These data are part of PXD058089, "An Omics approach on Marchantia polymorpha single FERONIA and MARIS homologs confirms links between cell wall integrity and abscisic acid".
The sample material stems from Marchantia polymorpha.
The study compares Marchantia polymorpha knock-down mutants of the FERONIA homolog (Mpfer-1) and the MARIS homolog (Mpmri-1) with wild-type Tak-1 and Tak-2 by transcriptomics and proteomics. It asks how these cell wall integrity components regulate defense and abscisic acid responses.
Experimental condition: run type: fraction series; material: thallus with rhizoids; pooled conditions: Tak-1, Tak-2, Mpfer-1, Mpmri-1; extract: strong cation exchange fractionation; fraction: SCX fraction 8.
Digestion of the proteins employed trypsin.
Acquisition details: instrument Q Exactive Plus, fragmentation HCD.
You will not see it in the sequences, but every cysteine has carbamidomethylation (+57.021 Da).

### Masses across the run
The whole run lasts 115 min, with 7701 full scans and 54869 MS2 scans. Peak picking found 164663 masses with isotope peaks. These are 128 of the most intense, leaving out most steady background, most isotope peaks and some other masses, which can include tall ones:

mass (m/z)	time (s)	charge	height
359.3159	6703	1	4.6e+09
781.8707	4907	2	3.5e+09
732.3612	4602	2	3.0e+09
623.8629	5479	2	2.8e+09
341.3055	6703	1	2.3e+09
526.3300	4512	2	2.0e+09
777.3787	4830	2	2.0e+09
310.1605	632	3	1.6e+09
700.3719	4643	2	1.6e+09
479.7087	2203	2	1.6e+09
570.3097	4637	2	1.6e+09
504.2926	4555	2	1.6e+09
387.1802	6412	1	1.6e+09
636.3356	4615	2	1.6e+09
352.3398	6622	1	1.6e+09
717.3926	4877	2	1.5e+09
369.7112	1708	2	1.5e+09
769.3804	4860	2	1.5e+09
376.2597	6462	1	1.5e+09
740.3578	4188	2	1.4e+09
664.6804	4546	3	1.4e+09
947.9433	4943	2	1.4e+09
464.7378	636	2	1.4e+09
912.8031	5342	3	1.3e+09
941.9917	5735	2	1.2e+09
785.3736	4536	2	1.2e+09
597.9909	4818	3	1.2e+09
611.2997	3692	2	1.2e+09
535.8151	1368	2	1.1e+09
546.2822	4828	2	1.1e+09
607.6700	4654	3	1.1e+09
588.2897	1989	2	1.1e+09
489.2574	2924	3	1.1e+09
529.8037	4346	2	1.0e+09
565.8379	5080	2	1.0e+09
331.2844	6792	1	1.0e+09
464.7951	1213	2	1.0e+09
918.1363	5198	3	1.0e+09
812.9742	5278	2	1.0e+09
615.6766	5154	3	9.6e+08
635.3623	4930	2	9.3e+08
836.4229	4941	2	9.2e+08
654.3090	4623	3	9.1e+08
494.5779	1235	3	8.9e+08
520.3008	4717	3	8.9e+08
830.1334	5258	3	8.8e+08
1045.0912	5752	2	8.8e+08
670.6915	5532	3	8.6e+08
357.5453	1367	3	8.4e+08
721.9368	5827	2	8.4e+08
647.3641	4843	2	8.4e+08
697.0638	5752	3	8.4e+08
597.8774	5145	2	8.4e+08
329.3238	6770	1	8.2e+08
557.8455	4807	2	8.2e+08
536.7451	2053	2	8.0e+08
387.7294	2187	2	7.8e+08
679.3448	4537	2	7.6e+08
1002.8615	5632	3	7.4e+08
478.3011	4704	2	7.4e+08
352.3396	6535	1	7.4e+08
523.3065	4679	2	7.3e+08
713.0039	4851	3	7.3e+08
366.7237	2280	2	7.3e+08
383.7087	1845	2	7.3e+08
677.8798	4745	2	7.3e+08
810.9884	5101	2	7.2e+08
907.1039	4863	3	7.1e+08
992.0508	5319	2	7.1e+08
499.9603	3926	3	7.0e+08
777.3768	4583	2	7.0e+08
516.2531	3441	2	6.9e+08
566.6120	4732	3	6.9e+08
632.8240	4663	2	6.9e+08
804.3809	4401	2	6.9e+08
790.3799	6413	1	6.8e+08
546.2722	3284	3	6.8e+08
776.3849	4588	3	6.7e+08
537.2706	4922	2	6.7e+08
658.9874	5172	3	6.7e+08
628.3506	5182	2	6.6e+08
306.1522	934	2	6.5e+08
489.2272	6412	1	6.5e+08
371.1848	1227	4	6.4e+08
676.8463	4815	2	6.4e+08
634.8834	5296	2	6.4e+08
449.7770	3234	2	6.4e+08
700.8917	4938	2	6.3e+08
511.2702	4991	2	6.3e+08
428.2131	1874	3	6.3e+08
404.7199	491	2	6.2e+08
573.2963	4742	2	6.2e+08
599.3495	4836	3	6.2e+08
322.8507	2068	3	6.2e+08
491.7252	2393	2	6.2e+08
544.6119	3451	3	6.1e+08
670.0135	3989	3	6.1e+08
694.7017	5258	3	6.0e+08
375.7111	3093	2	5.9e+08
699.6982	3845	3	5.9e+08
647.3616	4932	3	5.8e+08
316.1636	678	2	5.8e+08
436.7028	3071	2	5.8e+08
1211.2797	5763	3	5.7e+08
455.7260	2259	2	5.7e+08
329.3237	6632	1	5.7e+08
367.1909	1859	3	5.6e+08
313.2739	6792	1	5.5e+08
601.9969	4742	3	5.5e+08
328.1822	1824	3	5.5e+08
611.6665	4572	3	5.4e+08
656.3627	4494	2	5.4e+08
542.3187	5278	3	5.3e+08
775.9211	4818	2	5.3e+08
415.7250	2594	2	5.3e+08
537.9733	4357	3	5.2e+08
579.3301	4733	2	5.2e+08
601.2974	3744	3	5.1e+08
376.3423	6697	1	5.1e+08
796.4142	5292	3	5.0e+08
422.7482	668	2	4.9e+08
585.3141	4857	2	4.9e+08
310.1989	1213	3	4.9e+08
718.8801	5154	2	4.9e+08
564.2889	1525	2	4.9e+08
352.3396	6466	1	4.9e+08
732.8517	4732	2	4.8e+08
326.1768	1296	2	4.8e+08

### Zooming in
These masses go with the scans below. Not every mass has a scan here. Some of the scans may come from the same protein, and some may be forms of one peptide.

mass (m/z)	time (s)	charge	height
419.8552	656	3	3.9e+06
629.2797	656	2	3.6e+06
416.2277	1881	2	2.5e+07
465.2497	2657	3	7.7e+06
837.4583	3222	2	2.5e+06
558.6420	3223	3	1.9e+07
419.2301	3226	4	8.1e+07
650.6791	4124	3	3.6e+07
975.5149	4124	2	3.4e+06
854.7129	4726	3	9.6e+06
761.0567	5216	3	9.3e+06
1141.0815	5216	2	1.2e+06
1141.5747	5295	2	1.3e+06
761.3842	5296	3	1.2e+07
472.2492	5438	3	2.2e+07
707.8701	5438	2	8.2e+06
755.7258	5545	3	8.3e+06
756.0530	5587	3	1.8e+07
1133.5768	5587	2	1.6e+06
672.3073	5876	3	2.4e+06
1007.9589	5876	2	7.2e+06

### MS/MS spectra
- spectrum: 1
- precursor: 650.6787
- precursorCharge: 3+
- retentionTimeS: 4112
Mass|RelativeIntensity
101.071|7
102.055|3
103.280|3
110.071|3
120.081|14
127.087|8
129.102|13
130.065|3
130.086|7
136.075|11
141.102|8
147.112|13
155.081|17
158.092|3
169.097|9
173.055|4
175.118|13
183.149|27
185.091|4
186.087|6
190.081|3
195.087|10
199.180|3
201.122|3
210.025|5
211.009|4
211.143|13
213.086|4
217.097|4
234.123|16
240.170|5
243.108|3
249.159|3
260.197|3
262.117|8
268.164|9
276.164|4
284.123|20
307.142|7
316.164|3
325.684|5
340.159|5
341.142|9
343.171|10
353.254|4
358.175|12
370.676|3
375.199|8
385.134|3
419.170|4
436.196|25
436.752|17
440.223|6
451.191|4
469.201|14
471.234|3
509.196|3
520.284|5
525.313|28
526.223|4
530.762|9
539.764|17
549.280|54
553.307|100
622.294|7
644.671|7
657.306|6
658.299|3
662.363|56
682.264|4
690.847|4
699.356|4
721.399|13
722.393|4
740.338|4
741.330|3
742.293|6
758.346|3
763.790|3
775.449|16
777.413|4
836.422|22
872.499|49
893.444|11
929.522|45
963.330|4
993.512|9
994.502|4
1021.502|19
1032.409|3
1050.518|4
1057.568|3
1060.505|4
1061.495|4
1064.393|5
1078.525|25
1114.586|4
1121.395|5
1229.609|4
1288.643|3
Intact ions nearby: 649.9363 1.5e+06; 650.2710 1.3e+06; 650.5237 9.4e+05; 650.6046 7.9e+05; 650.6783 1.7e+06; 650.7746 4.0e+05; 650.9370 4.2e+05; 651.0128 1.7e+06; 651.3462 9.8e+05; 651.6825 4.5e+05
Assigned peaks:
y1 +R	175.118
y2 +T	276.164
y3 +C	436.196
y4 +I	549.280
y5 +I	662.363
y6 +I	775.449
y7 +P	872.499
y7²⁺	436.752
y8 +G	929.522
y9 +Q	1057.568
y13²⁺	699.356
b3 +RGE	343.171
b4 +P	440.223
b5 +I	553.307
b6²⁺ +P	325.684
b7 +A	721.399
b8 +D	836.422
b9 +G	893.444
b10 +Q	1021.502
b11 +G	1078.525
b11²⁺	539.764
y1-NH3	158.092
y3-NH3	419.170
y9-H2O²⁺	520.284
y13-NH3²⁺	690.847
b11-H2O	1060.505
b11-NH3	1061.495
b11-H2O²⁺	530.762
a5	525.313
a10	993.512
p-H2O³⁺	644.671
int(GP-CO)	127.087
int(PA-CO)	141.102
int(GP)	155.081
int(PA)	169.097
int(DG)	173.055
int(PI-CO)	183.149
int(GQ)	186.087
int(PI)	211.143
int(GQG)	243.108
int(GPI)	268.164
int(GEP)	284.123
int(GQGP)	340.159
int(PADG)	341.142
int(PADGQ)	469.201
int(PADGQG)	526.223
imm. Q	101.071
imm. E	102.055
Best hit: RGEPIPADGQGPIIICTR
Assignment confidence: confident
From: Uncharacterized protein (Mp_6g14820, A0AAF6BS44)

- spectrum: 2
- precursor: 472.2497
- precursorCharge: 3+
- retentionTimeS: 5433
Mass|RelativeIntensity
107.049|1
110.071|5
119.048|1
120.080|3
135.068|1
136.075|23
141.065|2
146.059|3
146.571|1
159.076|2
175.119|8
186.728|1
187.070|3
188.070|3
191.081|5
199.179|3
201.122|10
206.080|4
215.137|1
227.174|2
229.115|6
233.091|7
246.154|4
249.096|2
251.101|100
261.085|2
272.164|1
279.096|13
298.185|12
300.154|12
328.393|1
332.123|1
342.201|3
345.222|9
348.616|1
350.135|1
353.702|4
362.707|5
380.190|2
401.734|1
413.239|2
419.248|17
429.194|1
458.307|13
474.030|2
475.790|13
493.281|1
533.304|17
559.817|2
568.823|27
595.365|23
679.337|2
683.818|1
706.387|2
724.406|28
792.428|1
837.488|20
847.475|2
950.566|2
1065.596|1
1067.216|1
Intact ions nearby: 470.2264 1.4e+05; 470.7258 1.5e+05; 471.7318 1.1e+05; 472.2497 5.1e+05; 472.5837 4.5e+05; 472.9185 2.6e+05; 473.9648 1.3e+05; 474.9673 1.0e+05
Assigned peaks:
y1 +R	175.119
y2 +A	246.154
y3 +V	345.222
y4 +L	458.307
y5 +H	595.365
y5²⁺	298.185
y6 +E	724.406
y6²⁺	362.707
y7 +L	837.488
y7²⁺	419.248
y8 +I	950.566
y8²⁺	475.790
y9 +D	1065.596
y9²⁺	533.304
y10²⁺ +A	568.823
b2 +DY	279.096
b3 +A	350.135
y6-H2O²⁺	353.702
y10-H2O²⁺	559.817
b2-H2O	261.085
b3-H2O	332.123
a2	251.101
int(AD-CO)	159.076
int(AD)	187.070
int(IL-CO)	199.179
int(DI-CO)	201.122
int(IL)	227.174
int(DI)	229.115
int(ADI)	300.154
int(DIL)	342.201
int(LEH)	380.190
int(ADIL)	413.239
imm. H	110.071
imm. Y	136.075
Best hit: DYADILEHLVAR
Assignment confidence: confident
From: Acyl-[acyl-carrier-protein] desaturase (AXG93_4548s1100, A0A176W9S2)

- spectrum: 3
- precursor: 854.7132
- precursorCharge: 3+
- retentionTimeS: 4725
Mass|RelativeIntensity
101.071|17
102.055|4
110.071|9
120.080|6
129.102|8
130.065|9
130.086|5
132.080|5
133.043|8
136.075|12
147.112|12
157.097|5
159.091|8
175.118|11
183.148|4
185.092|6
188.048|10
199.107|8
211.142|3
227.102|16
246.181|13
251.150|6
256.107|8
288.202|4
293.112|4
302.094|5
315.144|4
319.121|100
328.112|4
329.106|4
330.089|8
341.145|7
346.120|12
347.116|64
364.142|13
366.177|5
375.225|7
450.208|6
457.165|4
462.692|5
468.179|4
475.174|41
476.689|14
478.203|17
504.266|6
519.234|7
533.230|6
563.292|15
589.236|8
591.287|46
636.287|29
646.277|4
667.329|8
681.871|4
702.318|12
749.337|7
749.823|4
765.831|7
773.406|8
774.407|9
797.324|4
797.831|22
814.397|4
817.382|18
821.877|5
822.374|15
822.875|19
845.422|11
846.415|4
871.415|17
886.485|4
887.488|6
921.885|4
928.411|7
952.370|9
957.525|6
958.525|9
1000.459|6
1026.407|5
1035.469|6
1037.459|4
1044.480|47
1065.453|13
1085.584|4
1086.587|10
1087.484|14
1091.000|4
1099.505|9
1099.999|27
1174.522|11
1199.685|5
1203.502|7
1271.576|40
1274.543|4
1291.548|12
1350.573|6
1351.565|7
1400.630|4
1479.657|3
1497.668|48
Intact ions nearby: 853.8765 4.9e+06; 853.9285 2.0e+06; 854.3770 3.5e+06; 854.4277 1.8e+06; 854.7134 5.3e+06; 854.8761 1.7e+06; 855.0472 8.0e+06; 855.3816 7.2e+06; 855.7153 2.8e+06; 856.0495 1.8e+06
Assigned peaks:
y1 +K	147.112
y2 +V	246.181
y3 +E	375.225
y4 +E	504.266
y5 +Y	667.329
y6 +F	814.397
y7 +G	871.415
y8 +E	1000.459
y9 +S	1087.484
y10 +S	1174.522
y11 +P	1271.576
y11²⁺	636.287
y12 +E	1400.630
y13 +P	1497.668
y13²⁺	749.337
y18²⁺	1044.480
b2 +CW	347.116
b3 +Q	475.174
b7	952.370
b7²⁺	476.689
b8 +L	1065.453
b8²⁺	533.230
b10 +PE	1291.548
b10²⁺	646.277
y1-H2O	129.102
y1-NH3	130.086
y13-H2O	1479.657
y18-H2O²⁺	1035.469
y19-H2O²⁺	1099.505
y19-NH3²⁺	1099.999
b2-H2O	329.106
b3-H2O	457.165
b7-NH3²⁺	468.179
a1	133.043
a2	319.121
a8	1037.459
int(PS-CO)	157.097
int(LP-CO)	183.148
int(PS)	185.092
int(PE-CO)	199.107
int(LP)	211.142
int(PE)	227.102
int(HL)	251.150
int(YE)	293.112
int(WQ)	315.144
int(PQD)	341.145
int(DHL)	366.177
int(PQDH)	478.203
int(PQDHL)	591.287
imm. Q	101.071
imm. E	102.055
imm. H	110.071
imm. F	120.080
imm. Y	136.075
imm. W	159.091
Best hit: CWQPQDHLPEPSSEGFYEEVK
Assignment confidence: confident
From: Acyl-[acyl-carrier-protein] desaturase (AXG93_4548s1100, A0A176W9S2)

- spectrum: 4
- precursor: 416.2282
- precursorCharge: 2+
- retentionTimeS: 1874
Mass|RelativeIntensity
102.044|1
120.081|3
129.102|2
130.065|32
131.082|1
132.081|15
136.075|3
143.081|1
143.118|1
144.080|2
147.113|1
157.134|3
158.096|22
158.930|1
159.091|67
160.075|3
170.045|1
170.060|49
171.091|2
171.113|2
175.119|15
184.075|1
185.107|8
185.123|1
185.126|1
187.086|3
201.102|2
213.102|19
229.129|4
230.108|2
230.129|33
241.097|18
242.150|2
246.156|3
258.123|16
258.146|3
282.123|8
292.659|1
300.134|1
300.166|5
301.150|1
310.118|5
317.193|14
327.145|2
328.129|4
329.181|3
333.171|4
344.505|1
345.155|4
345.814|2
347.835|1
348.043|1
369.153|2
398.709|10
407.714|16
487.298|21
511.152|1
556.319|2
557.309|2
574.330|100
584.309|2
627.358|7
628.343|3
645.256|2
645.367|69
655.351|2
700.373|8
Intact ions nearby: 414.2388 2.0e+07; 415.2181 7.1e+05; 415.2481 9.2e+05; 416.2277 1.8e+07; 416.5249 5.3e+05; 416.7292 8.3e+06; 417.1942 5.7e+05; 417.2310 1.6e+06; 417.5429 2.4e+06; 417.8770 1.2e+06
Assigned peaks:
y1 +R	175.119
y2 +A	246.156
y3 +A	317.193
y5 +AV	487.298
y6 +S	574.330
y7 +A	645.367
b2 +WA	258.123
b3 +S	345.155
y2-NH3	229.129
y3-NH3	300.166
y6-H2O	556.319
y6-NH3	557.309
y7-H2O	627.358
y7-NH3	628.343
b3-H2O	327.145
a2	230.129
p-NH3²⁺	407.714
int(AA)	143.081
int(AV-CO)	143.118
int(AV)	171.113
int(AVA)	242.150
int(SAV)	258.146
int(ASAV)	329.181
imm. W	159.091
Best hit: WASAVAAR
Assignment confidence: confident
From: Uncharacterized protein (Mp_6g14820, A0AAF6BS44)

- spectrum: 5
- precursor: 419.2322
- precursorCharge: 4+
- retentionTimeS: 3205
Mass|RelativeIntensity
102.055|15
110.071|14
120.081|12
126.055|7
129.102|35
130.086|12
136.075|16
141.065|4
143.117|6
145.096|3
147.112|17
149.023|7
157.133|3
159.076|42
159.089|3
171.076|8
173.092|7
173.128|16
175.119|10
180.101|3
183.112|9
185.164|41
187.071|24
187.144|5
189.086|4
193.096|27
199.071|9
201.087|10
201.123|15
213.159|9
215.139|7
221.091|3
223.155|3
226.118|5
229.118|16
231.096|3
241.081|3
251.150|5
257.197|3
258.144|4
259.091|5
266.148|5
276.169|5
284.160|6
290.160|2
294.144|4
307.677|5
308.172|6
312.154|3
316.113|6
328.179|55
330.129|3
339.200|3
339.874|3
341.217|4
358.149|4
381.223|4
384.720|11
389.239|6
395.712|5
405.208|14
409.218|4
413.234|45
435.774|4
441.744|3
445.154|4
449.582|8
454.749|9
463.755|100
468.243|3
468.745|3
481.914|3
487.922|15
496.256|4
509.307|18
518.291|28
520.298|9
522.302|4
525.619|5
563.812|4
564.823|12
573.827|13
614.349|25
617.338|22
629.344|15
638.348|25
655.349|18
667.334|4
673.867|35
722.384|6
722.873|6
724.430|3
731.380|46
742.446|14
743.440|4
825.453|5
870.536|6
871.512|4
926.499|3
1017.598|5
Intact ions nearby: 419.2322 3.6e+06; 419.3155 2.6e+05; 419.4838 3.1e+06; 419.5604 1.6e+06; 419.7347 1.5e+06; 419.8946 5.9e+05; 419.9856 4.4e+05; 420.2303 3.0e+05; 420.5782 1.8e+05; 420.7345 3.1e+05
Assigned peaks:
y1 +K	147.112
y3 +LE	389.239
y5 +PQ	614.349
y5²⁺	307.677
y6 +K	742.446
y7 +K	870.536
y7²⁺	435.774
y8 +F	1017.598
y8²⁺	509.307
y8³⁺	339.874
y9²⁺ +E	573.827
y10²⁺ +E	638.348
y11²⁺ +A	673.867
y11³⁺	449.582
y12²⁺ +D	731.380
y12³⁺	487.922
y13³⁺ +L	525.619
b2 +VL	213.159
y1-H2O	129.102
y1-NH3	130.086
y2-H2O	258.144
y6-H2O	724.430
y9-H2O²⁺	564.823
y10-H2O²⁺	629.344
y12-H2O²⁺	722.384
y12-NH3²⁺	722.873
a2	185.164
int(DAE)	316.113
int(AEE)	330.129
int(PQL)	339.200
int(DAEE)	445.154
int(PQLE)	468.243
imm. E	102.055
imm. F	120.081
Best hit: VLDAEEFKKPQLEK
Assignment confidence: confident
From: Uncharacterized protein (Mp_6g14820, A0AAF6BS44)

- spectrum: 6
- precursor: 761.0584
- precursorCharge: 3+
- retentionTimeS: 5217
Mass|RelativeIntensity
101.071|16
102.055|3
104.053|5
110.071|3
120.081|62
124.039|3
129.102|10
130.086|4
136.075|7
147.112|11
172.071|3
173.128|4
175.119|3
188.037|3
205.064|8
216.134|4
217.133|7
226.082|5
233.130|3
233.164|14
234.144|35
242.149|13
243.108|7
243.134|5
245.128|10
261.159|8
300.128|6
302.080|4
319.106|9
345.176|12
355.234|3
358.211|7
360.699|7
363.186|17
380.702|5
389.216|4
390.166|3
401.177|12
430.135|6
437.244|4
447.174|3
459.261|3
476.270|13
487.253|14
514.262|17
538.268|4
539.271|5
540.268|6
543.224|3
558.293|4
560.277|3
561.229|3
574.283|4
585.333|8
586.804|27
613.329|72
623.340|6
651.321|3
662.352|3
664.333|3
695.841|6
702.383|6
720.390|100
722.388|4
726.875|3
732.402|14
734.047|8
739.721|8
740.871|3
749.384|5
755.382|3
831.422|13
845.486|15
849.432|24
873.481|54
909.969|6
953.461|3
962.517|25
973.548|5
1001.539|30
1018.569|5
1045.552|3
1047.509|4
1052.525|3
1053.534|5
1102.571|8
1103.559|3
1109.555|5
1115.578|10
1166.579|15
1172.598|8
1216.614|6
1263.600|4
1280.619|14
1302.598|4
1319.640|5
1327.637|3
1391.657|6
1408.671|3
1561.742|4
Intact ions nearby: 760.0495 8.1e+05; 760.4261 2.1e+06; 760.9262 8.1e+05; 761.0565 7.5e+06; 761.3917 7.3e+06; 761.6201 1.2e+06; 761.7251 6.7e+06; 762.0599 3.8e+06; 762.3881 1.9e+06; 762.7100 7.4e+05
Assigned peaks:
y1 +K	147.112
y2 +S	234.144
y3 +E	363.186
y4 +L	476.270
y5 +F	623.340
y6 +P	720.390
y6²⁺	360.699
y7 +E	849.432
y8 +L	962.517
y9 +M(ox)	1109.555
y10 +G	1166.579
y11 +N	1280.619
y12 +Q	1408.671
b3 +RED	401.177
b4 +L	514.262
b5 +V	613.329
b6²⁺ +F	380.702
b7 +I	873.481
b7²⁺	437.244
b8 +Q	1001.539
b9 +N	1115.578
b9²⁺	558.293
b10 +G	1172.598
b10²⁺	586.804
b11 +M(ox)	1319.640
y1-H2O	129.102
y1-NH3	130.086
y2-H2O	216.134
y3-H2O	345.176
y6-H2O	702.383
y7-H2O	831.422
y9-CH4SO	1045.552
y10-CH4SO	1102.571
y11-CH4SO	1216.614
y11-NH3	1263.600
y12-NH3	1391.657
y12-H2O²⁺	695.841
b11-H2O²⁺	651.321
a5	585.333
a7	845.486
a8	973.548
p-CH4SO³⁺	739.721
p-NH3³⁺	755.382
int(NG)	172.071
int(GM(ox))	205.064
int(PF-CO)	217.133
int(FI-CO)	233.164
int(IQ)	242.149
int(QN)	243.108
int(LE)	243.134
int(PF)	245.128
int(FI)	261.159
int(QNG)	300.128
int(NGM(ox))	319.106
int(PFL)	358.211
int(FIQ)	389.216
int(M(ox)LE)	390.166
int(LEPF)	487.253
int(PFLES)	574.283
imm. Q	101.071
imm. E	102.055
imm. M	104.053
imm. F	120.081
Best hit: REDLVFIQNGM(ox)LEPFLESK
Assignment confidence: confident
From: Uncharacterized protein (Mp_6g14820, A0AAF6BS44)

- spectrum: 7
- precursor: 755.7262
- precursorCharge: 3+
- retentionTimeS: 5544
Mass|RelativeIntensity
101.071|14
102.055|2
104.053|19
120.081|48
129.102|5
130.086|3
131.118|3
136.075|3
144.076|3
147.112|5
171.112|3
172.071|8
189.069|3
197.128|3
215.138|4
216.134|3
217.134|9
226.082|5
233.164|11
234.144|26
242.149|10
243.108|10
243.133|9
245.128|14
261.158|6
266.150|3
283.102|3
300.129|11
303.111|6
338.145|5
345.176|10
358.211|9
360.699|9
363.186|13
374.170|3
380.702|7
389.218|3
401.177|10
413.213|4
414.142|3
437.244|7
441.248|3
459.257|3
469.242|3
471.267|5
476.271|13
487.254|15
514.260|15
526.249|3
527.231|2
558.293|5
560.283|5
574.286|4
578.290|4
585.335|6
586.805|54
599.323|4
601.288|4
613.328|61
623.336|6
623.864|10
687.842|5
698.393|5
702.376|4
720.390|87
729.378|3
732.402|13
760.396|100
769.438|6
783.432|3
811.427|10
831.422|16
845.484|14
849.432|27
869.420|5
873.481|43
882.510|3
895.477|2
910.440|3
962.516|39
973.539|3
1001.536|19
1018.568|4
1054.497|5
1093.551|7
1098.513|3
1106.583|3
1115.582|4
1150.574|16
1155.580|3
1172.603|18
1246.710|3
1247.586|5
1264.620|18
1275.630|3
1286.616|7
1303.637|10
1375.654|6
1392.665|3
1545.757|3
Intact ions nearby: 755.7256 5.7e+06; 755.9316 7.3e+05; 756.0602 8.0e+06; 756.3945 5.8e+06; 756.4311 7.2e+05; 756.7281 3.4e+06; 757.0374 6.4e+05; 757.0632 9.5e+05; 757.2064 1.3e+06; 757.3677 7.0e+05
Compared with scan 6, the neutral mass is about 16.00 Da lighter. Recurring here: that scan's y2, y3, y4, y5, y6, y6²⁺, y7 and y8. Shifted by that mass: scan 6's b11 to 1303.637, y9 to 1093.551, y10 to 1150.574, y11 to 1264.620, y12 to 1392.665.
Assigned peaks:
y1 +K	147.112
y2 +S	234.144
y3 +E	363.186
y4 +L	476.271
y5 +F	623.336
y6 +P	720.390
y6²⁺	360.699
y7 +E	849.432
y8 +L	962.516
y9 +M	1093.551
y10 +G	1150.574
y11 +N	1264.620
y12 +Q	1392.665
b3 +RED	401.177
b4 +L	514.260
b5 +V	613.328
b6 +F	760.396
b6²⁺	380.702
b7 +I	873.481
b7²⁺	437.244
b8 +Q	1001.536
b9 +N	1115.582
b9²⁺	558.293
b10 +G	1172.603
b10²⁺	586.805
b11 +M	1303.637
b13 +LE	1545.757
y1-H2O	129.102
y1-NH3	130.086
y2-H2O	216.134
y3-H2O	345.176
y6-H2O	702.376
y7-H2O	831.422
y11-NH3	1247.586
y12-NH3	1375.654
y12-H2O²⁺	687.842
b10-NH3	1155.580
b10-NH3²⁺	578.290
b11-NH3	1286.616
a5	585.335
a6	732.402
a7	845.484
a8	973.539
int(NG-CO)	144.076
int(NG)	172.071
int(GM)	189.069
int(LE-CO)	215.138
int(PF-CO)	217.134
int(FI-CO)	233.164
int(IQ)	242.149
int(QN)	243.108
int(LE)	243.133
int(PF)	245.128
int(FI)	261.158
int(QNG)	300.129
int(NGM)	303.111
int(PFL)	358.211
int(MLE)	374.170
int(FIQ)	389.218
int(IQNG)	413.213
int(LEPF)	487.254
int(PFLES)	574.286
imm. Q	101.071
imm. E	102.055
imm. M	104.053
imm. F	120.081
Best hit: REDLVFIQNGMLEPFLESK
Assignment confidence: confident
From: Uncharacterized protein (Mp_6g14820, A0AAF6BS44)

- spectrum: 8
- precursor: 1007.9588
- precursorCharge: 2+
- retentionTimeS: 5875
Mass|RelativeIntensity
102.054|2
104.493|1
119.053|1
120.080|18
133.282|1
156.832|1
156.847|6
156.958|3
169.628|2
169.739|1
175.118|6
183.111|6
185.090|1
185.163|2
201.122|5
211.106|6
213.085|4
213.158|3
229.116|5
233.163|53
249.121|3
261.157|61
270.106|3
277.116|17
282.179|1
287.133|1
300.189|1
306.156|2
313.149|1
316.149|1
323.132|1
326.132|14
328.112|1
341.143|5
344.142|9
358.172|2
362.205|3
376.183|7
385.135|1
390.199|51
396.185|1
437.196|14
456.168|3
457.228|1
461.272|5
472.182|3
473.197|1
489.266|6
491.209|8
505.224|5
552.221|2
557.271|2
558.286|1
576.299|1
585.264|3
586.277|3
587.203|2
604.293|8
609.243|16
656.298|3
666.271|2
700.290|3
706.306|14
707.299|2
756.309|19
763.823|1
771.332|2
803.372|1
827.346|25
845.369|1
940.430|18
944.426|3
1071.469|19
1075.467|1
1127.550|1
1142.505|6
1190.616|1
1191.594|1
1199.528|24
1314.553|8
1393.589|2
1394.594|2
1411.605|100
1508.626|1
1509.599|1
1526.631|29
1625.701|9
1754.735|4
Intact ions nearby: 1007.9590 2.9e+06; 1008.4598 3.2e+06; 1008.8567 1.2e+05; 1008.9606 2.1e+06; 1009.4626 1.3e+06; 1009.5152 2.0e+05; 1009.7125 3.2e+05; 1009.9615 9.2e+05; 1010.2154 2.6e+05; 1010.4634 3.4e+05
Assigned peaks:
y1 +R	175.118
y2 +M	306.156
y3 +M	437.196
y4 +D	552.221
y5 +G	609.243
y6 +F	756.309
y7 +A	827.346
y8 +L	940.430
y9 +M	1071.469
y10 +A	1142.505
y11 +G	1199.528
y12 +D	1314.553
y13 +P	1411.605
y13²⁺	706.306
y14 +D	1526.631
y14²⁺	763.823
y15 +V	1625.701
y16 +E	1754.735
b2 +LF	261.157
b3 +E	390.199
b4 +V	489.266
b5 +D	604.293
b9	944.426
b10 +M	1075.467
y13-H2O	1393.589
y14-H2O	1508.626
y14-NH3	1509.599
b5-H2O	586.277
a2	233.163
a3	362.205
a4	461.272
a5	576.299
int(DP-CO)	185.090
int(EV-CO)	201.122
int(EV-H2O)	211.106
int(DP)	213.085
int(EV)	229.116
int(FE-CO)	249.121
int(PDG)	270.106
int(FE)	277.116
int(EVD-H2O)	326.132
int(DPD)	328.112
int(PDGA)	341.143
int(EVD)	344.142
int(FEV-H2O)	358.172
int(FEV)	376.183
int(DPDG)	385.135
int(PDGAM)	472.182
int(FEVD)	491.209
int(PDGAML)	585.264
imm. E	102.054
imm. F	120.080
y13-H2O M+1	1394.594
Best hit: LFEVDPDGAMLAFGDMMR
Assignment confidence: confident
From: Acyl-[acyl-carrier-protein] desaturase (AXG93_4548s1100, A0A176W9S2)

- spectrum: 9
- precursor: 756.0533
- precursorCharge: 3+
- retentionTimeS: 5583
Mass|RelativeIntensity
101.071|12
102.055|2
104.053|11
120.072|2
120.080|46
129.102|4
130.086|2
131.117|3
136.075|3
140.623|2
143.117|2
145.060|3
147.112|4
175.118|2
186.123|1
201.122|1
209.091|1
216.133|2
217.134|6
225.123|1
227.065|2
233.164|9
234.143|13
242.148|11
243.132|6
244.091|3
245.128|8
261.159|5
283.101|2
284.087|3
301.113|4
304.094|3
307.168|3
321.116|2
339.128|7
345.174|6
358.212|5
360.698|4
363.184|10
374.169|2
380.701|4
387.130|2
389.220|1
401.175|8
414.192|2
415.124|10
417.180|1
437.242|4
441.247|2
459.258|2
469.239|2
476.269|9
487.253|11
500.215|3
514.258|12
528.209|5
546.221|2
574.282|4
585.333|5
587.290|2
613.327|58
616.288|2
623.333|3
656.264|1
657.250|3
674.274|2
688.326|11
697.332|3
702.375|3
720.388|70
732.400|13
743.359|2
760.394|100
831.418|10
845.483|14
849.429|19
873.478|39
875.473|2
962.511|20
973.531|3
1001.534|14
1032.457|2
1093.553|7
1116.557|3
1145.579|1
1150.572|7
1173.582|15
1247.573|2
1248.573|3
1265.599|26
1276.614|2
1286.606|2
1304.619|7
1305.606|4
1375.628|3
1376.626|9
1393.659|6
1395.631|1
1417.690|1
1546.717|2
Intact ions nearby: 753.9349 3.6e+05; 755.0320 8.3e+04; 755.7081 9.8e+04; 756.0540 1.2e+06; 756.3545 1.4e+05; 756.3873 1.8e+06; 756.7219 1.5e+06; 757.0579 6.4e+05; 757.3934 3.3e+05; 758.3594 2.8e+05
Relative to scan 7, the neutral mass is about 0.98 Da heavier. Shared peaks include that scan's y4, y5, y6, y6²⁺, y7, y8, y9 and y10. Moved by the same mass, divided by the ion's charge: that scan's b9 to 1116.557, b10 to 1173.582, b10²⁺ to 587.290, b11 to 1304.619, y11 to 1265.599.
Assigned peaks:
y1 +K	147.112
y2 +S	234.143
y3 +E	363.184
y4 +L	476.269
y5 +F	623.333
y6 +P	720.388
y6²⁺	360.698
y7 +E	849.429
y8 +L	962.511
y9 +M	1093.553
y10 +G	1150.572
y11 +N(deam)	1265.599
y12 +Q	1393.659
y12²⁺	697.332
b3 +RED	401.175
b4 +L	514.258
b5 +V	613.327
b5²⁺	307.168
b6 +F	760.394
b6²⁺	380.701
b7 +I	873.478
b7²⁺	437.242
b8 +Q	1001.534
b9 +N(deam)	1116.557
b10 +G	1173.582
b10²⁺	587.290
b11 +M	1304.619
y1-H2O	129.102
y1-NH3	130.086
y2-H2O	216.133
y3-H2O	345.174
y6-H2O	702.375
y7-H2O	831.418
y11-NH3	1248.573
y12-NH3	1376.626
y12-H2O²⁺	688.326
b11-H2O	1286.606
a5	585.333
a6	732.400
a7	845.483
a10	1145.579
int(ML-CO)	217.134
int(LE-H2O)	225.123
int(FI-CO)	233.164
int(IQ)	242.148
int(LE)	243.132
int(QN(deam))	244.091
int(ML)	245.128
int(FI)	261.159
int(QN(deam)G)	301.113
int(N(deam)GM)	304.094
int(PFL)	358.212
int(MLE)	374.169
int(IQN(deam)G)	414.192
int(N(deam)GML)	417.180
int(LEPF)	487.253
int(PFLES)	574.282
imm. Q	101.071
imm. E	102.055
imm. M	104.053
imm. F	120.080
Best hit: REDLVFIQN(deam)GMLEPFLESK
Assignment confidence: confident
From: Uncharacterized protein (Mp_6g14820, A0AAF6BS44)

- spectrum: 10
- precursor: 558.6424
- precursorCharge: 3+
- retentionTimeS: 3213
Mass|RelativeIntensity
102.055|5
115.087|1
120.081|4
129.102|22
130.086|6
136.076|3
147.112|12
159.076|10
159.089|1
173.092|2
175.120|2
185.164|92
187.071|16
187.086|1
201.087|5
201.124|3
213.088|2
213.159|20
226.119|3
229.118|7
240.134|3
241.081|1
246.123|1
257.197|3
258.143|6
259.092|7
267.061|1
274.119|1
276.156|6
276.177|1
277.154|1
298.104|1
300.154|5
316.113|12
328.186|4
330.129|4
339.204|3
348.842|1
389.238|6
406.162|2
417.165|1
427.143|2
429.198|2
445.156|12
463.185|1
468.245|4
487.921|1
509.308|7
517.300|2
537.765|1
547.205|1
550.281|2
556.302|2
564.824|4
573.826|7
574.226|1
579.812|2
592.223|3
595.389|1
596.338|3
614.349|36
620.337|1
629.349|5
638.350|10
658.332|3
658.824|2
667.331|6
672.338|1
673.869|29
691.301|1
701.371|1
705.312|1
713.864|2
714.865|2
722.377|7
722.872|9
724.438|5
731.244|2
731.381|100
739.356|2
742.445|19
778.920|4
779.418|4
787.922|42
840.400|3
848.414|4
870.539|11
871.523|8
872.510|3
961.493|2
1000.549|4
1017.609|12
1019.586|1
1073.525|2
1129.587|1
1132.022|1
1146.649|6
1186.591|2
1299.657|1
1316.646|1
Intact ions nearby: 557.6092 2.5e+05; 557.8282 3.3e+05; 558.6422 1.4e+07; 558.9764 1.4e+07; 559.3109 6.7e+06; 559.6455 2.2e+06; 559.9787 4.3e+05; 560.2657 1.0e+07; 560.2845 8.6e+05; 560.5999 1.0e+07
The same neutral mass as scan 5, in a different charge state and at about the same time. Shared peaks include that scan's y7, y8, y8²⁺, y9²⁺, y10²⁺, y11²⁺, y12²⁺ and y12³⁺.
Assigned peaks:
y1 +K	147.112
y2 +E	276.156
y3 +L	389.238
y4 +Q	517.300
y5 +P	614.349
y6 +K	742.445
y7 +K	870.539
y8 +F	1017.609
y8²⁺	509.308
y9 +E	1146.649
y9²⁺	573.826
y10²⁺ +E	638.350
y11²⁺ +A	673.869
y12²⁺ +D	731.381
y12³⁺	487.921
y13²⁺ +L	787.922
b2 +VL	213.159
b3 +D	328.186
y1-H2O	129.102
y1-NH3	130.086
y2-H2O	258.143
y5-H2O	596.338
y6-H2O	724.438
y9-H2O²⁺	564.824
y10-H2O²⁺	629.349
y12-H2O²⁺	722.377
y12-NH3²⁺	722.872
y13-H2O²⁺	778.920
a2	185.164
int(DA-CO)	159.076
int(AE-CO)	173.092
int(DA)	187.071
int(AE)	201.087
int(LD-CO)	201.124
int(PQ)	226.119
int(LD)	229.118
int(EE-H2O)	241.081
int(KK)	257.197
int(EE)	259.092
int(DAE-H2O)	298.104
int(LDA)	300.154
int(DAE)	316.113
int(AEE)	330.129
int(PQL)	339.204
int(EEF)	406.162
int(LDAE)	429.198
int(DAEE)	445.156
int(PQLE)	468.245
imm. E	102.055
imm. F	120.081
y13-H2O²⁺ M+1	779.418
Best hit: VLDAEEFKKPQLEK
Assignment confidence: confident
From: Uncharacterized protein (Mp_6g14820, A0AAF6BS44)

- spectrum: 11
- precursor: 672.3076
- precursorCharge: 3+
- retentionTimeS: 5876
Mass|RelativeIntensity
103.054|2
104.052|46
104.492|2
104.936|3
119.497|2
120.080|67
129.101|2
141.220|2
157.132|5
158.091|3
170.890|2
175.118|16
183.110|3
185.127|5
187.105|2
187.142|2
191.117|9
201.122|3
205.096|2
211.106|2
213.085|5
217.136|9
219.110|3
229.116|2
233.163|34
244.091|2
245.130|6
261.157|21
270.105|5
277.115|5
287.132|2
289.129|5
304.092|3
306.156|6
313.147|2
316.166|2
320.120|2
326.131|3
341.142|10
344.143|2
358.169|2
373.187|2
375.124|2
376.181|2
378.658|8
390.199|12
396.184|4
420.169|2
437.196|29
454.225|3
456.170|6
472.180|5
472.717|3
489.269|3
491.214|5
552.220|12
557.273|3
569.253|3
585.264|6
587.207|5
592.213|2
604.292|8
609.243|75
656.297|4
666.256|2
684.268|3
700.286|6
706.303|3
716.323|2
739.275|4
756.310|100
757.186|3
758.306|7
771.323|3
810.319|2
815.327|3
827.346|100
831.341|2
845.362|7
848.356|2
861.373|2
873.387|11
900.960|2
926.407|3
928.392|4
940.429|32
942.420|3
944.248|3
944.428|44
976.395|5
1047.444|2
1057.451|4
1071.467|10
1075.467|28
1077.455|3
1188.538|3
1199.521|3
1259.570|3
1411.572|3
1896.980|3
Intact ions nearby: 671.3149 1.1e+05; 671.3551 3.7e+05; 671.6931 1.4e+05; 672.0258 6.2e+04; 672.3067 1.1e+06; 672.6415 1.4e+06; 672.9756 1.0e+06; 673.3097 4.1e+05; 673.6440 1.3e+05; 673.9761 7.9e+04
The same neutral mass as scan 8, in a different charge state and at about the same time. The peaks in common include that scan's y4, y5, y6, y7, y8, y9, y11 and y13²⁺.
Assigned peaks:
y1 +R	175.118
y2 +M	306.156
y3 +M	437.196
y4 +D	552.220
y5 +G	609.243
y6 +F	756.310
y6²⁺	378.658
y7 +A	827.346
y8 +L	940.429
y9 +M	1071.467
y11 +GA	1199.521
y13²⁺ +PD	706.303
b2 +LF	261.157
b3 +E	390.199
b4 +V	489.269
b5 +D	604.292
b8 +PDG	873.387
b9 +A	944.428
b10 +M	1075.467
b11 +L	1188.538
y1-NH3	158.091
y2-NH3	289.129
y3-NH3	420.169
y5-NH3	592.213
y7-NH3	810.319
b10-H2O	1057.451
a2	233.163
int(LA-CO)	157.132
int(LA)	185.127
int(AF-CO)	191.117
int(EV-CO)	201.122
int(FG)	205.096
int(EV-H2O)	211.106
int(DP)	213.085
int(ML-CO)	217.136
int(AF)	219.110
int(EV)	229.116
int(DGA)	244.091
int(ML)	245.130
int(PDG)	270.105
int(FE)	277.115
int(GDM)	304.092
int(AML)	316.166
int(FGD)	320.120
int(EVD-H2O)	326.131
int(PDGA)	341.142
int(EVD)	344.143
int(GAML)	373.187
int(FEV)	376.181
int(PDGAM)	472.180
int(PDGAML)	585.264
imm. M	104.052
imm. F	120.080
Best hit: LFEVDPDGAMLAFGDMMR
Assignment confidence: confident
From: Acyl-[acyl-carrier-protein] desaturase (AXG93_4548s1100, A0A176W9S2)

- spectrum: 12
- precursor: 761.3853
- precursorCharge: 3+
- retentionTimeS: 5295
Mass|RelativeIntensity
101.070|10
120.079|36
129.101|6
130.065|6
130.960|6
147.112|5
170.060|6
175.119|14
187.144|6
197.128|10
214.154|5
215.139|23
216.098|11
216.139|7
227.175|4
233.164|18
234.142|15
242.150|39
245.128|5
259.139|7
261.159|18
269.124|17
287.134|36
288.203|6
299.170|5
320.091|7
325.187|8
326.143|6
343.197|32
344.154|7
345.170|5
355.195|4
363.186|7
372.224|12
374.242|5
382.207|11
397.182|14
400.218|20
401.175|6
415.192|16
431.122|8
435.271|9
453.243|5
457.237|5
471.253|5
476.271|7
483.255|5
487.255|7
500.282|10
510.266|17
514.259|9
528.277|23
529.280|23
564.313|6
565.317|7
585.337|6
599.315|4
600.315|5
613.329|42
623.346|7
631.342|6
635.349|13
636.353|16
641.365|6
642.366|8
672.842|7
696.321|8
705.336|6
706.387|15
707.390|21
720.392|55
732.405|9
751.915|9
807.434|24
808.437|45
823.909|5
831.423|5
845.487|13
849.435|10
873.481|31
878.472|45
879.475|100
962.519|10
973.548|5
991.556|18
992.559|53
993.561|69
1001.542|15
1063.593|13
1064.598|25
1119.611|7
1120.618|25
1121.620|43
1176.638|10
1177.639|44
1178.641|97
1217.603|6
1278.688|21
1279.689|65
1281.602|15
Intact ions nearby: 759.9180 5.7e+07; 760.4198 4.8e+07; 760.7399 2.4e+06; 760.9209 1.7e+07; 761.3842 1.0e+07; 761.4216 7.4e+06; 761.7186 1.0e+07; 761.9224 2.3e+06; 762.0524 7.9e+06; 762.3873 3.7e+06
Compared with scan 6, the neutral mass is about 0.98 Da heavier. The peaks in common include that scan's y1, y2, y3, y4, y5, y6, y7 and y8. Moved by the same mass: scan 6's y11 to 1281.602.
Assigned peaks:
y1 +K	147.112
y2 +S	234.142
y3 +E	363.186
y4 +L	476.271
y5 +F	623.346
y6 +P	720.392
y7 +E	849.435
y8 +L	962.519
y11 +N(deam)GM(ox)	1281.602
y12²⁺ +Q	705.336
b3 +RED	401.175
b4 +L	514.259
b5 +V	613.329
b7 +FI	873.481
b8 +Q	1001.542
y1-H2O	129.101
y7-H2O	831.423
y11-CH4SO	1217.603
y12-H2O²⁺	696.321
b2-NH3	269.124
a5	585.337
a7	845.487
a8	973.548
imm. Q	101.070
imm. F	120.079
Best hit: REDLVFIQN(deam)GM(ox)LEPFLESK
Assignment confidence: confident
From: Uncharacterized protein (Mp_6g14820, A0AAF6BS44)

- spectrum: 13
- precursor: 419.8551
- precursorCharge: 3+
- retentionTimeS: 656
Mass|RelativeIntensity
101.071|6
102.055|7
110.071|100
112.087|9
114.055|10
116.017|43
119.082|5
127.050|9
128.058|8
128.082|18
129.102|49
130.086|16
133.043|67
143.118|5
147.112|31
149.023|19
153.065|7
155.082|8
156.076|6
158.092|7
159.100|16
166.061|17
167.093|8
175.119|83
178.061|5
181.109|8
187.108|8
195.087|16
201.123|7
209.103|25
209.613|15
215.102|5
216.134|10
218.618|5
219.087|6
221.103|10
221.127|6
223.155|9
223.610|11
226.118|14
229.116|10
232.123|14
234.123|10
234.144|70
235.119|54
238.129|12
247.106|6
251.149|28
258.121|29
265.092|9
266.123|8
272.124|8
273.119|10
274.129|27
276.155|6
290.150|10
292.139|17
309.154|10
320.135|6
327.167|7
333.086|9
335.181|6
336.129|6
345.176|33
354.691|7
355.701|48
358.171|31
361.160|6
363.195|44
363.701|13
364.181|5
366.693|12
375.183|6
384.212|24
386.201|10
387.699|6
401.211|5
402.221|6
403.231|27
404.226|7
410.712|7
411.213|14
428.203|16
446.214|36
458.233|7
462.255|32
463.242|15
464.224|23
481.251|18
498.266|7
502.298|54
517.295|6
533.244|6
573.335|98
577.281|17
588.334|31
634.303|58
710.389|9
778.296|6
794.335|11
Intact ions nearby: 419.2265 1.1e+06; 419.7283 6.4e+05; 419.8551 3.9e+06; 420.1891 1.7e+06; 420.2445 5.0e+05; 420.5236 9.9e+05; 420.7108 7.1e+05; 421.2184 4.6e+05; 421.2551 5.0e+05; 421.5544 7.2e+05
Assigned peaks:
y1 +K	147.112
y2 +S	234.144
y4 +VE	462.255
y5 +D	577.281
y6 +G	634.303
y7 +C	794.335
b2 +HP	235.119
b3 +G	292.139
b5 +AT	464.224
y1-H2O	129.102
y1-NH3	130.086
y2-H2O	216.134
y3-H2O	345.176
b3-H2O	274.129
b5-H2O	446.214
b5-H2O²⁺	223.610
b8-H2O	778.296
int(PGA)	226.118
int(GDV)	272.124
int(PGAT)	327.167
int(CGD)	333.086
imm. E	102.055
imm. H	110.071
imm. C(cam)	133.043
Best hit: HPGATCGDVESK
Assignment confidence: confident
From: Uncharacterized protein (Mp_6g14820, A0AAF6BS44)

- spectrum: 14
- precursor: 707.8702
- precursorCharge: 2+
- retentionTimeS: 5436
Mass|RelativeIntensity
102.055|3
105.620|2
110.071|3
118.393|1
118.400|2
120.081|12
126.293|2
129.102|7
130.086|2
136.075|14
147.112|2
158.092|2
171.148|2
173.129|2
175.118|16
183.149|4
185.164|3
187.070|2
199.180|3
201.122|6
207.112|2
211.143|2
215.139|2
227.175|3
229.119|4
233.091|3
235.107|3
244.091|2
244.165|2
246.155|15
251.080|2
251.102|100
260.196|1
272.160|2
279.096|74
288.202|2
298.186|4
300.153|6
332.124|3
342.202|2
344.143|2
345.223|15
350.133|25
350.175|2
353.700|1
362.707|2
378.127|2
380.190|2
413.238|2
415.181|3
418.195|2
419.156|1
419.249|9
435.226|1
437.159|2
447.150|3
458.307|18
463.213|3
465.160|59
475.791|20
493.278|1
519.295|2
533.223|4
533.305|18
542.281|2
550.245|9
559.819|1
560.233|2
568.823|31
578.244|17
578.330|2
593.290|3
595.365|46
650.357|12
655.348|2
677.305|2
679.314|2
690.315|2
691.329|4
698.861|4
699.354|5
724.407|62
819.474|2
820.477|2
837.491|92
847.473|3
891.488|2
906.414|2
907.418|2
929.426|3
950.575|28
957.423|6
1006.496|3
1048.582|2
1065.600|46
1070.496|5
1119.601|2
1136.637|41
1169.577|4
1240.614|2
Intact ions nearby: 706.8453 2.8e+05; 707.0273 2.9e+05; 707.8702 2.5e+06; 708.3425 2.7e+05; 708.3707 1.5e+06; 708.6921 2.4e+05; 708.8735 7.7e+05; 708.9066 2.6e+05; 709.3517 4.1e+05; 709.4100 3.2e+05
Same neutral mass as scan 2, in a different charge state and at about the same time. Recurring here: that scan's y6²⁺, y7, y7²⁺, y8, y8²⁺, y9, y9²⁺ and y10²⁺.
Assigned peaks:
y1 +R	175.118
y2 +A	246.155
y3 +V	345.223
y4 +L	458.307
y5 +H	595.365
y6 +E	724.407
y6²⁺	362.707
y7 +L	837.491
y7²⁺	419.249
y8 +I	950.575
y8²⁺	475.791
y9 +D	1065.600
y9²⁺	533.305
y10 +A	1136.637
y10²⁺	568.823
y11²⁺ +Y	650.357
b2 +DY	279.096
b3 +A	350.133
b4 +D	465.160
b5 +I	578.244
b6 +L	691.329
b8 +EH	957.423
b10 +LV	1169.577
b11 +A	1240.614
y1-NH3	158.092
y6-H2O²⁺	353.700
y7-H2O	819.474
y9-NH3	1048.582
y10-NH3	1119.601
y10-H2O²⁺	559.819
b3-H2O	332.124
b4-H2O	447.150
b5-H2O	560.233
a2	251.102
a5	550.245
a8	929.426
p-H2O²⁺	698.861
p-NH3²⁺	699.354
int(AD)	187.070
int(IL-CO)	199.180
int(DI-CO)	201.122
int(YA-CO)	207.112
int(IL)	227.175
int(DI)	229.119
int(YA)	235.107
int(ADI)	300.153
int(DIL)	342.202
int(LEH)	380.190
int(ADIL)	413.238
int(ILEH)	493.278
imm. E	102.055
imm. H	110.071
imm. Y	136.075
y7-H2O M+1	820.477
Best hit: DYADILEHLVAR
Assignment confidence: confident
From: Acyl-[acyl-carrier-protein] desaturase (AXG93_4548s1100, A0A176W9S2)

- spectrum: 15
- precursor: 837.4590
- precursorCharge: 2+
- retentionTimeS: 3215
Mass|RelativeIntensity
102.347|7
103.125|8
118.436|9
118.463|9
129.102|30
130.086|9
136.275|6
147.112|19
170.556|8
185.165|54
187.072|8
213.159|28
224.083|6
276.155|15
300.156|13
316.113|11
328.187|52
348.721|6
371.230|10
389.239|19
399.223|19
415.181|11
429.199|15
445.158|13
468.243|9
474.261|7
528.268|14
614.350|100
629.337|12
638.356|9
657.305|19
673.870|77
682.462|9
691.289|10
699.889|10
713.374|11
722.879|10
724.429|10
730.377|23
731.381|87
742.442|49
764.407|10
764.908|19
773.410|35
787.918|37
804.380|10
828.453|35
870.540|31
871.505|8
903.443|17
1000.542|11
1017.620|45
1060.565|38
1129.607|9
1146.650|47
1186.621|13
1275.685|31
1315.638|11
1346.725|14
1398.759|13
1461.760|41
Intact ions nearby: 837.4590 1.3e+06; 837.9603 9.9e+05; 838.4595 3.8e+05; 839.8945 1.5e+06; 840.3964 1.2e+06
The same neutral mass as scan 10, at another charge and at about the same time. Shared peaks include that scan's y6, y7, y8, y9, y10²⁺, y11²⁺, y12²⁺ and y13²⁺.
Assigned peaks:
y1 +K	147.112
y2 +E	276.155
y3 +L	389.239
y5 +PQ	614.350
y6 +K	742.442
y7 +K	870.540
y8 +F	1017.620
y9 +E	1146.650
y10 +E	1275.685
y10²⁺	638.356
y11 +A	1346.725
y11²⁺	673.870
y12 +D	1461.760
y12²⁺	731.381
y13²⁺ +L	787.918
b2 +VL	213.159
b3 +D	328.187
b4 +A	399.223
b5 +E	528.268
b6 +E	657.305
b7 +F	804.380
b9 +KK	1060.565
b12 +PQL	1398.759
b12²⁺	699.889
b13²⁺ +E	764.407
y1-H2O	129.102
y1-NH3	130.086
y3-H2O	371.230
y6-H2O	724.429
y9-NH3	1129.607
y10-H2O²⁺	629.337
y12-NH3²⁺	722.879
a2	185.165
p-H2O²⁺	828.453
int(DA)	187.072
int(LDA)	300.156
int(DAE)	316.113
int(LDAE)	429.199
int(DAEE)	445.158
int(PQLE)	468.243
Best hit: VLDAEEFKKPQLEK
Assignment confidence: confident
From: Uncharacterized protein (Mp_6g14820, A0AAF6BS44)

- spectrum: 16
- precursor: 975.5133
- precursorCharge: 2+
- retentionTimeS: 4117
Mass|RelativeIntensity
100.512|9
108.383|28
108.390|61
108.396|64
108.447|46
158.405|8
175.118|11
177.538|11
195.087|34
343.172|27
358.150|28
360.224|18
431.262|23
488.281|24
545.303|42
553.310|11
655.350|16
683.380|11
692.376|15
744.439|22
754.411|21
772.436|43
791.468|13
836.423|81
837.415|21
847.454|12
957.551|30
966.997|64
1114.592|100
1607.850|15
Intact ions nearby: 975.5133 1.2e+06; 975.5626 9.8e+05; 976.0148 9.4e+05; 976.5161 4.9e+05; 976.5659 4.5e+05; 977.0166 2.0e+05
The same neutral mass as scan 1, in a different charge state and at about the same time. Recurring here: scan 1's b3, b5, b8 and y1.
Assigned peaks:
y1 +R	175.118
y10	1114.592
y15	1607.850
b3 +RGE	343.172
b5 +PI	553.310
b8 +PAD	836.423
b14-H2O²⁺	692.376
p-NH3²⁺	966.997
Best hit: RGEPIPADGQGPIIICTR
Assignment confidence: possible
From: Uncharacterized protein (Mp_6g14820, A0AAF6BS44), if the peptide is right

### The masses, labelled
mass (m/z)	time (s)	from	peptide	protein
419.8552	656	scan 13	HPGATCGDVESK	Uncharacterized protein (A0AAF6BS44)
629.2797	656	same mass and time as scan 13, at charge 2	HPGATCGDVESK	Uncharacterized protein (A0AAF6BS44)
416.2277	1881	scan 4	WASAVAAR	Uncharacterized protein (A0AAF6BS44)
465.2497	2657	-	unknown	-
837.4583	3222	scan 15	VLDAEEFKKPQLEK	Uncharacterized protein (A0AAF6BS44)
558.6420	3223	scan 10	VLDAEEFKKPQLEK	Uncharacterized protein (A0AAF6BS44)
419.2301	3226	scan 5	VLDAEEFKKPQLEK	Uncharacterized protein (A0AAF6BS44)
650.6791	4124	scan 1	RGEPIPADGQGPIIICTR	Uncharacterized protein (A0AAF6BS44)
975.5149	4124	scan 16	RGEPIPADGQGPIIICTR (uncertain)	Uncharacterized protein (A0AAF6BS44), if the peptide is right
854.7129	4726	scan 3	CWQPQDHLPEPSSEGFYEEVK	Acyl-[acyl-carrier-protein] desaturase (A0A176W9S2)
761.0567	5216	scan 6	REDLVFIQNGM(ox)LEPFLESK	Uncharacterized protein (A0AAF6BS44)
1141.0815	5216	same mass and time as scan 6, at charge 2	REDLVFIQNGM(ox)LEPFLESK	Uncharacterized protein (A0AAF6BS44)
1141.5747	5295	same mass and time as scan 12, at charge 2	REDLVFIQN(deam)GM(ox)LEPFLESK	Uncharacterized protein (A0AAF6BS44)
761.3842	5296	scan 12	REDLVFIQN(deam)GM(ox)LEPFLESK	Uncharacterized protein (A0AAF6BS44)
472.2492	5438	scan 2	DYADILEHLVAR	Acyl-[acyl-carrier-protein] desaturase (A0A176W9S2)
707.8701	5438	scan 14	DYADILEHLVAR	Acyl-[acyl-carrier-protein] desaturase (A0A176W9S2)
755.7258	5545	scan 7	REDLVFIQNGMLEPFLESK	Uncharacterized protein (A0AAF6BS44)
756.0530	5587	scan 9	REDLVFIQN(deam)GMLEPFLESK	Uncharacterized protein (A0AAF6BS44)
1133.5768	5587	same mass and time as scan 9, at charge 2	REDLVFIQN(deam)GMLEPFLESK	Uncharacterized protein (A0AAF6BS44)
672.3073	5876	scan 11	LFEVDPDGAMLAFGDMMR	Acyl-[acyl-carrier-protein] desaturase (A0A176W9S2)
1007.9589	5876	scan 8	LFEVDPDGAMLAFGDMMR	Acyl-[acyl-carrier-protein] desaturase (A0A176W9S2)

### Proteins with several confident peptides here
- Scans 1, 4, 5, 6, 7, 9, 10, 12, 13 and 15: 5 peptides of Uncharacterized protein (Mp_6g14820, A0AAF6BS44). These scans cover residues 129-146, 162-180, 220-227, 237-250 and 264-275 of its 362 residues. Scan 16 may belong here too.
- Scans 2, 3, 8, 11 and 14: 3 peptides of Acyl-[acyl-carrier-protein] desaturase (AXG93_4548s1100, A0A176W9S2). These scans cover residues 136-156, 318-335 and 371-382 of its 502 residues.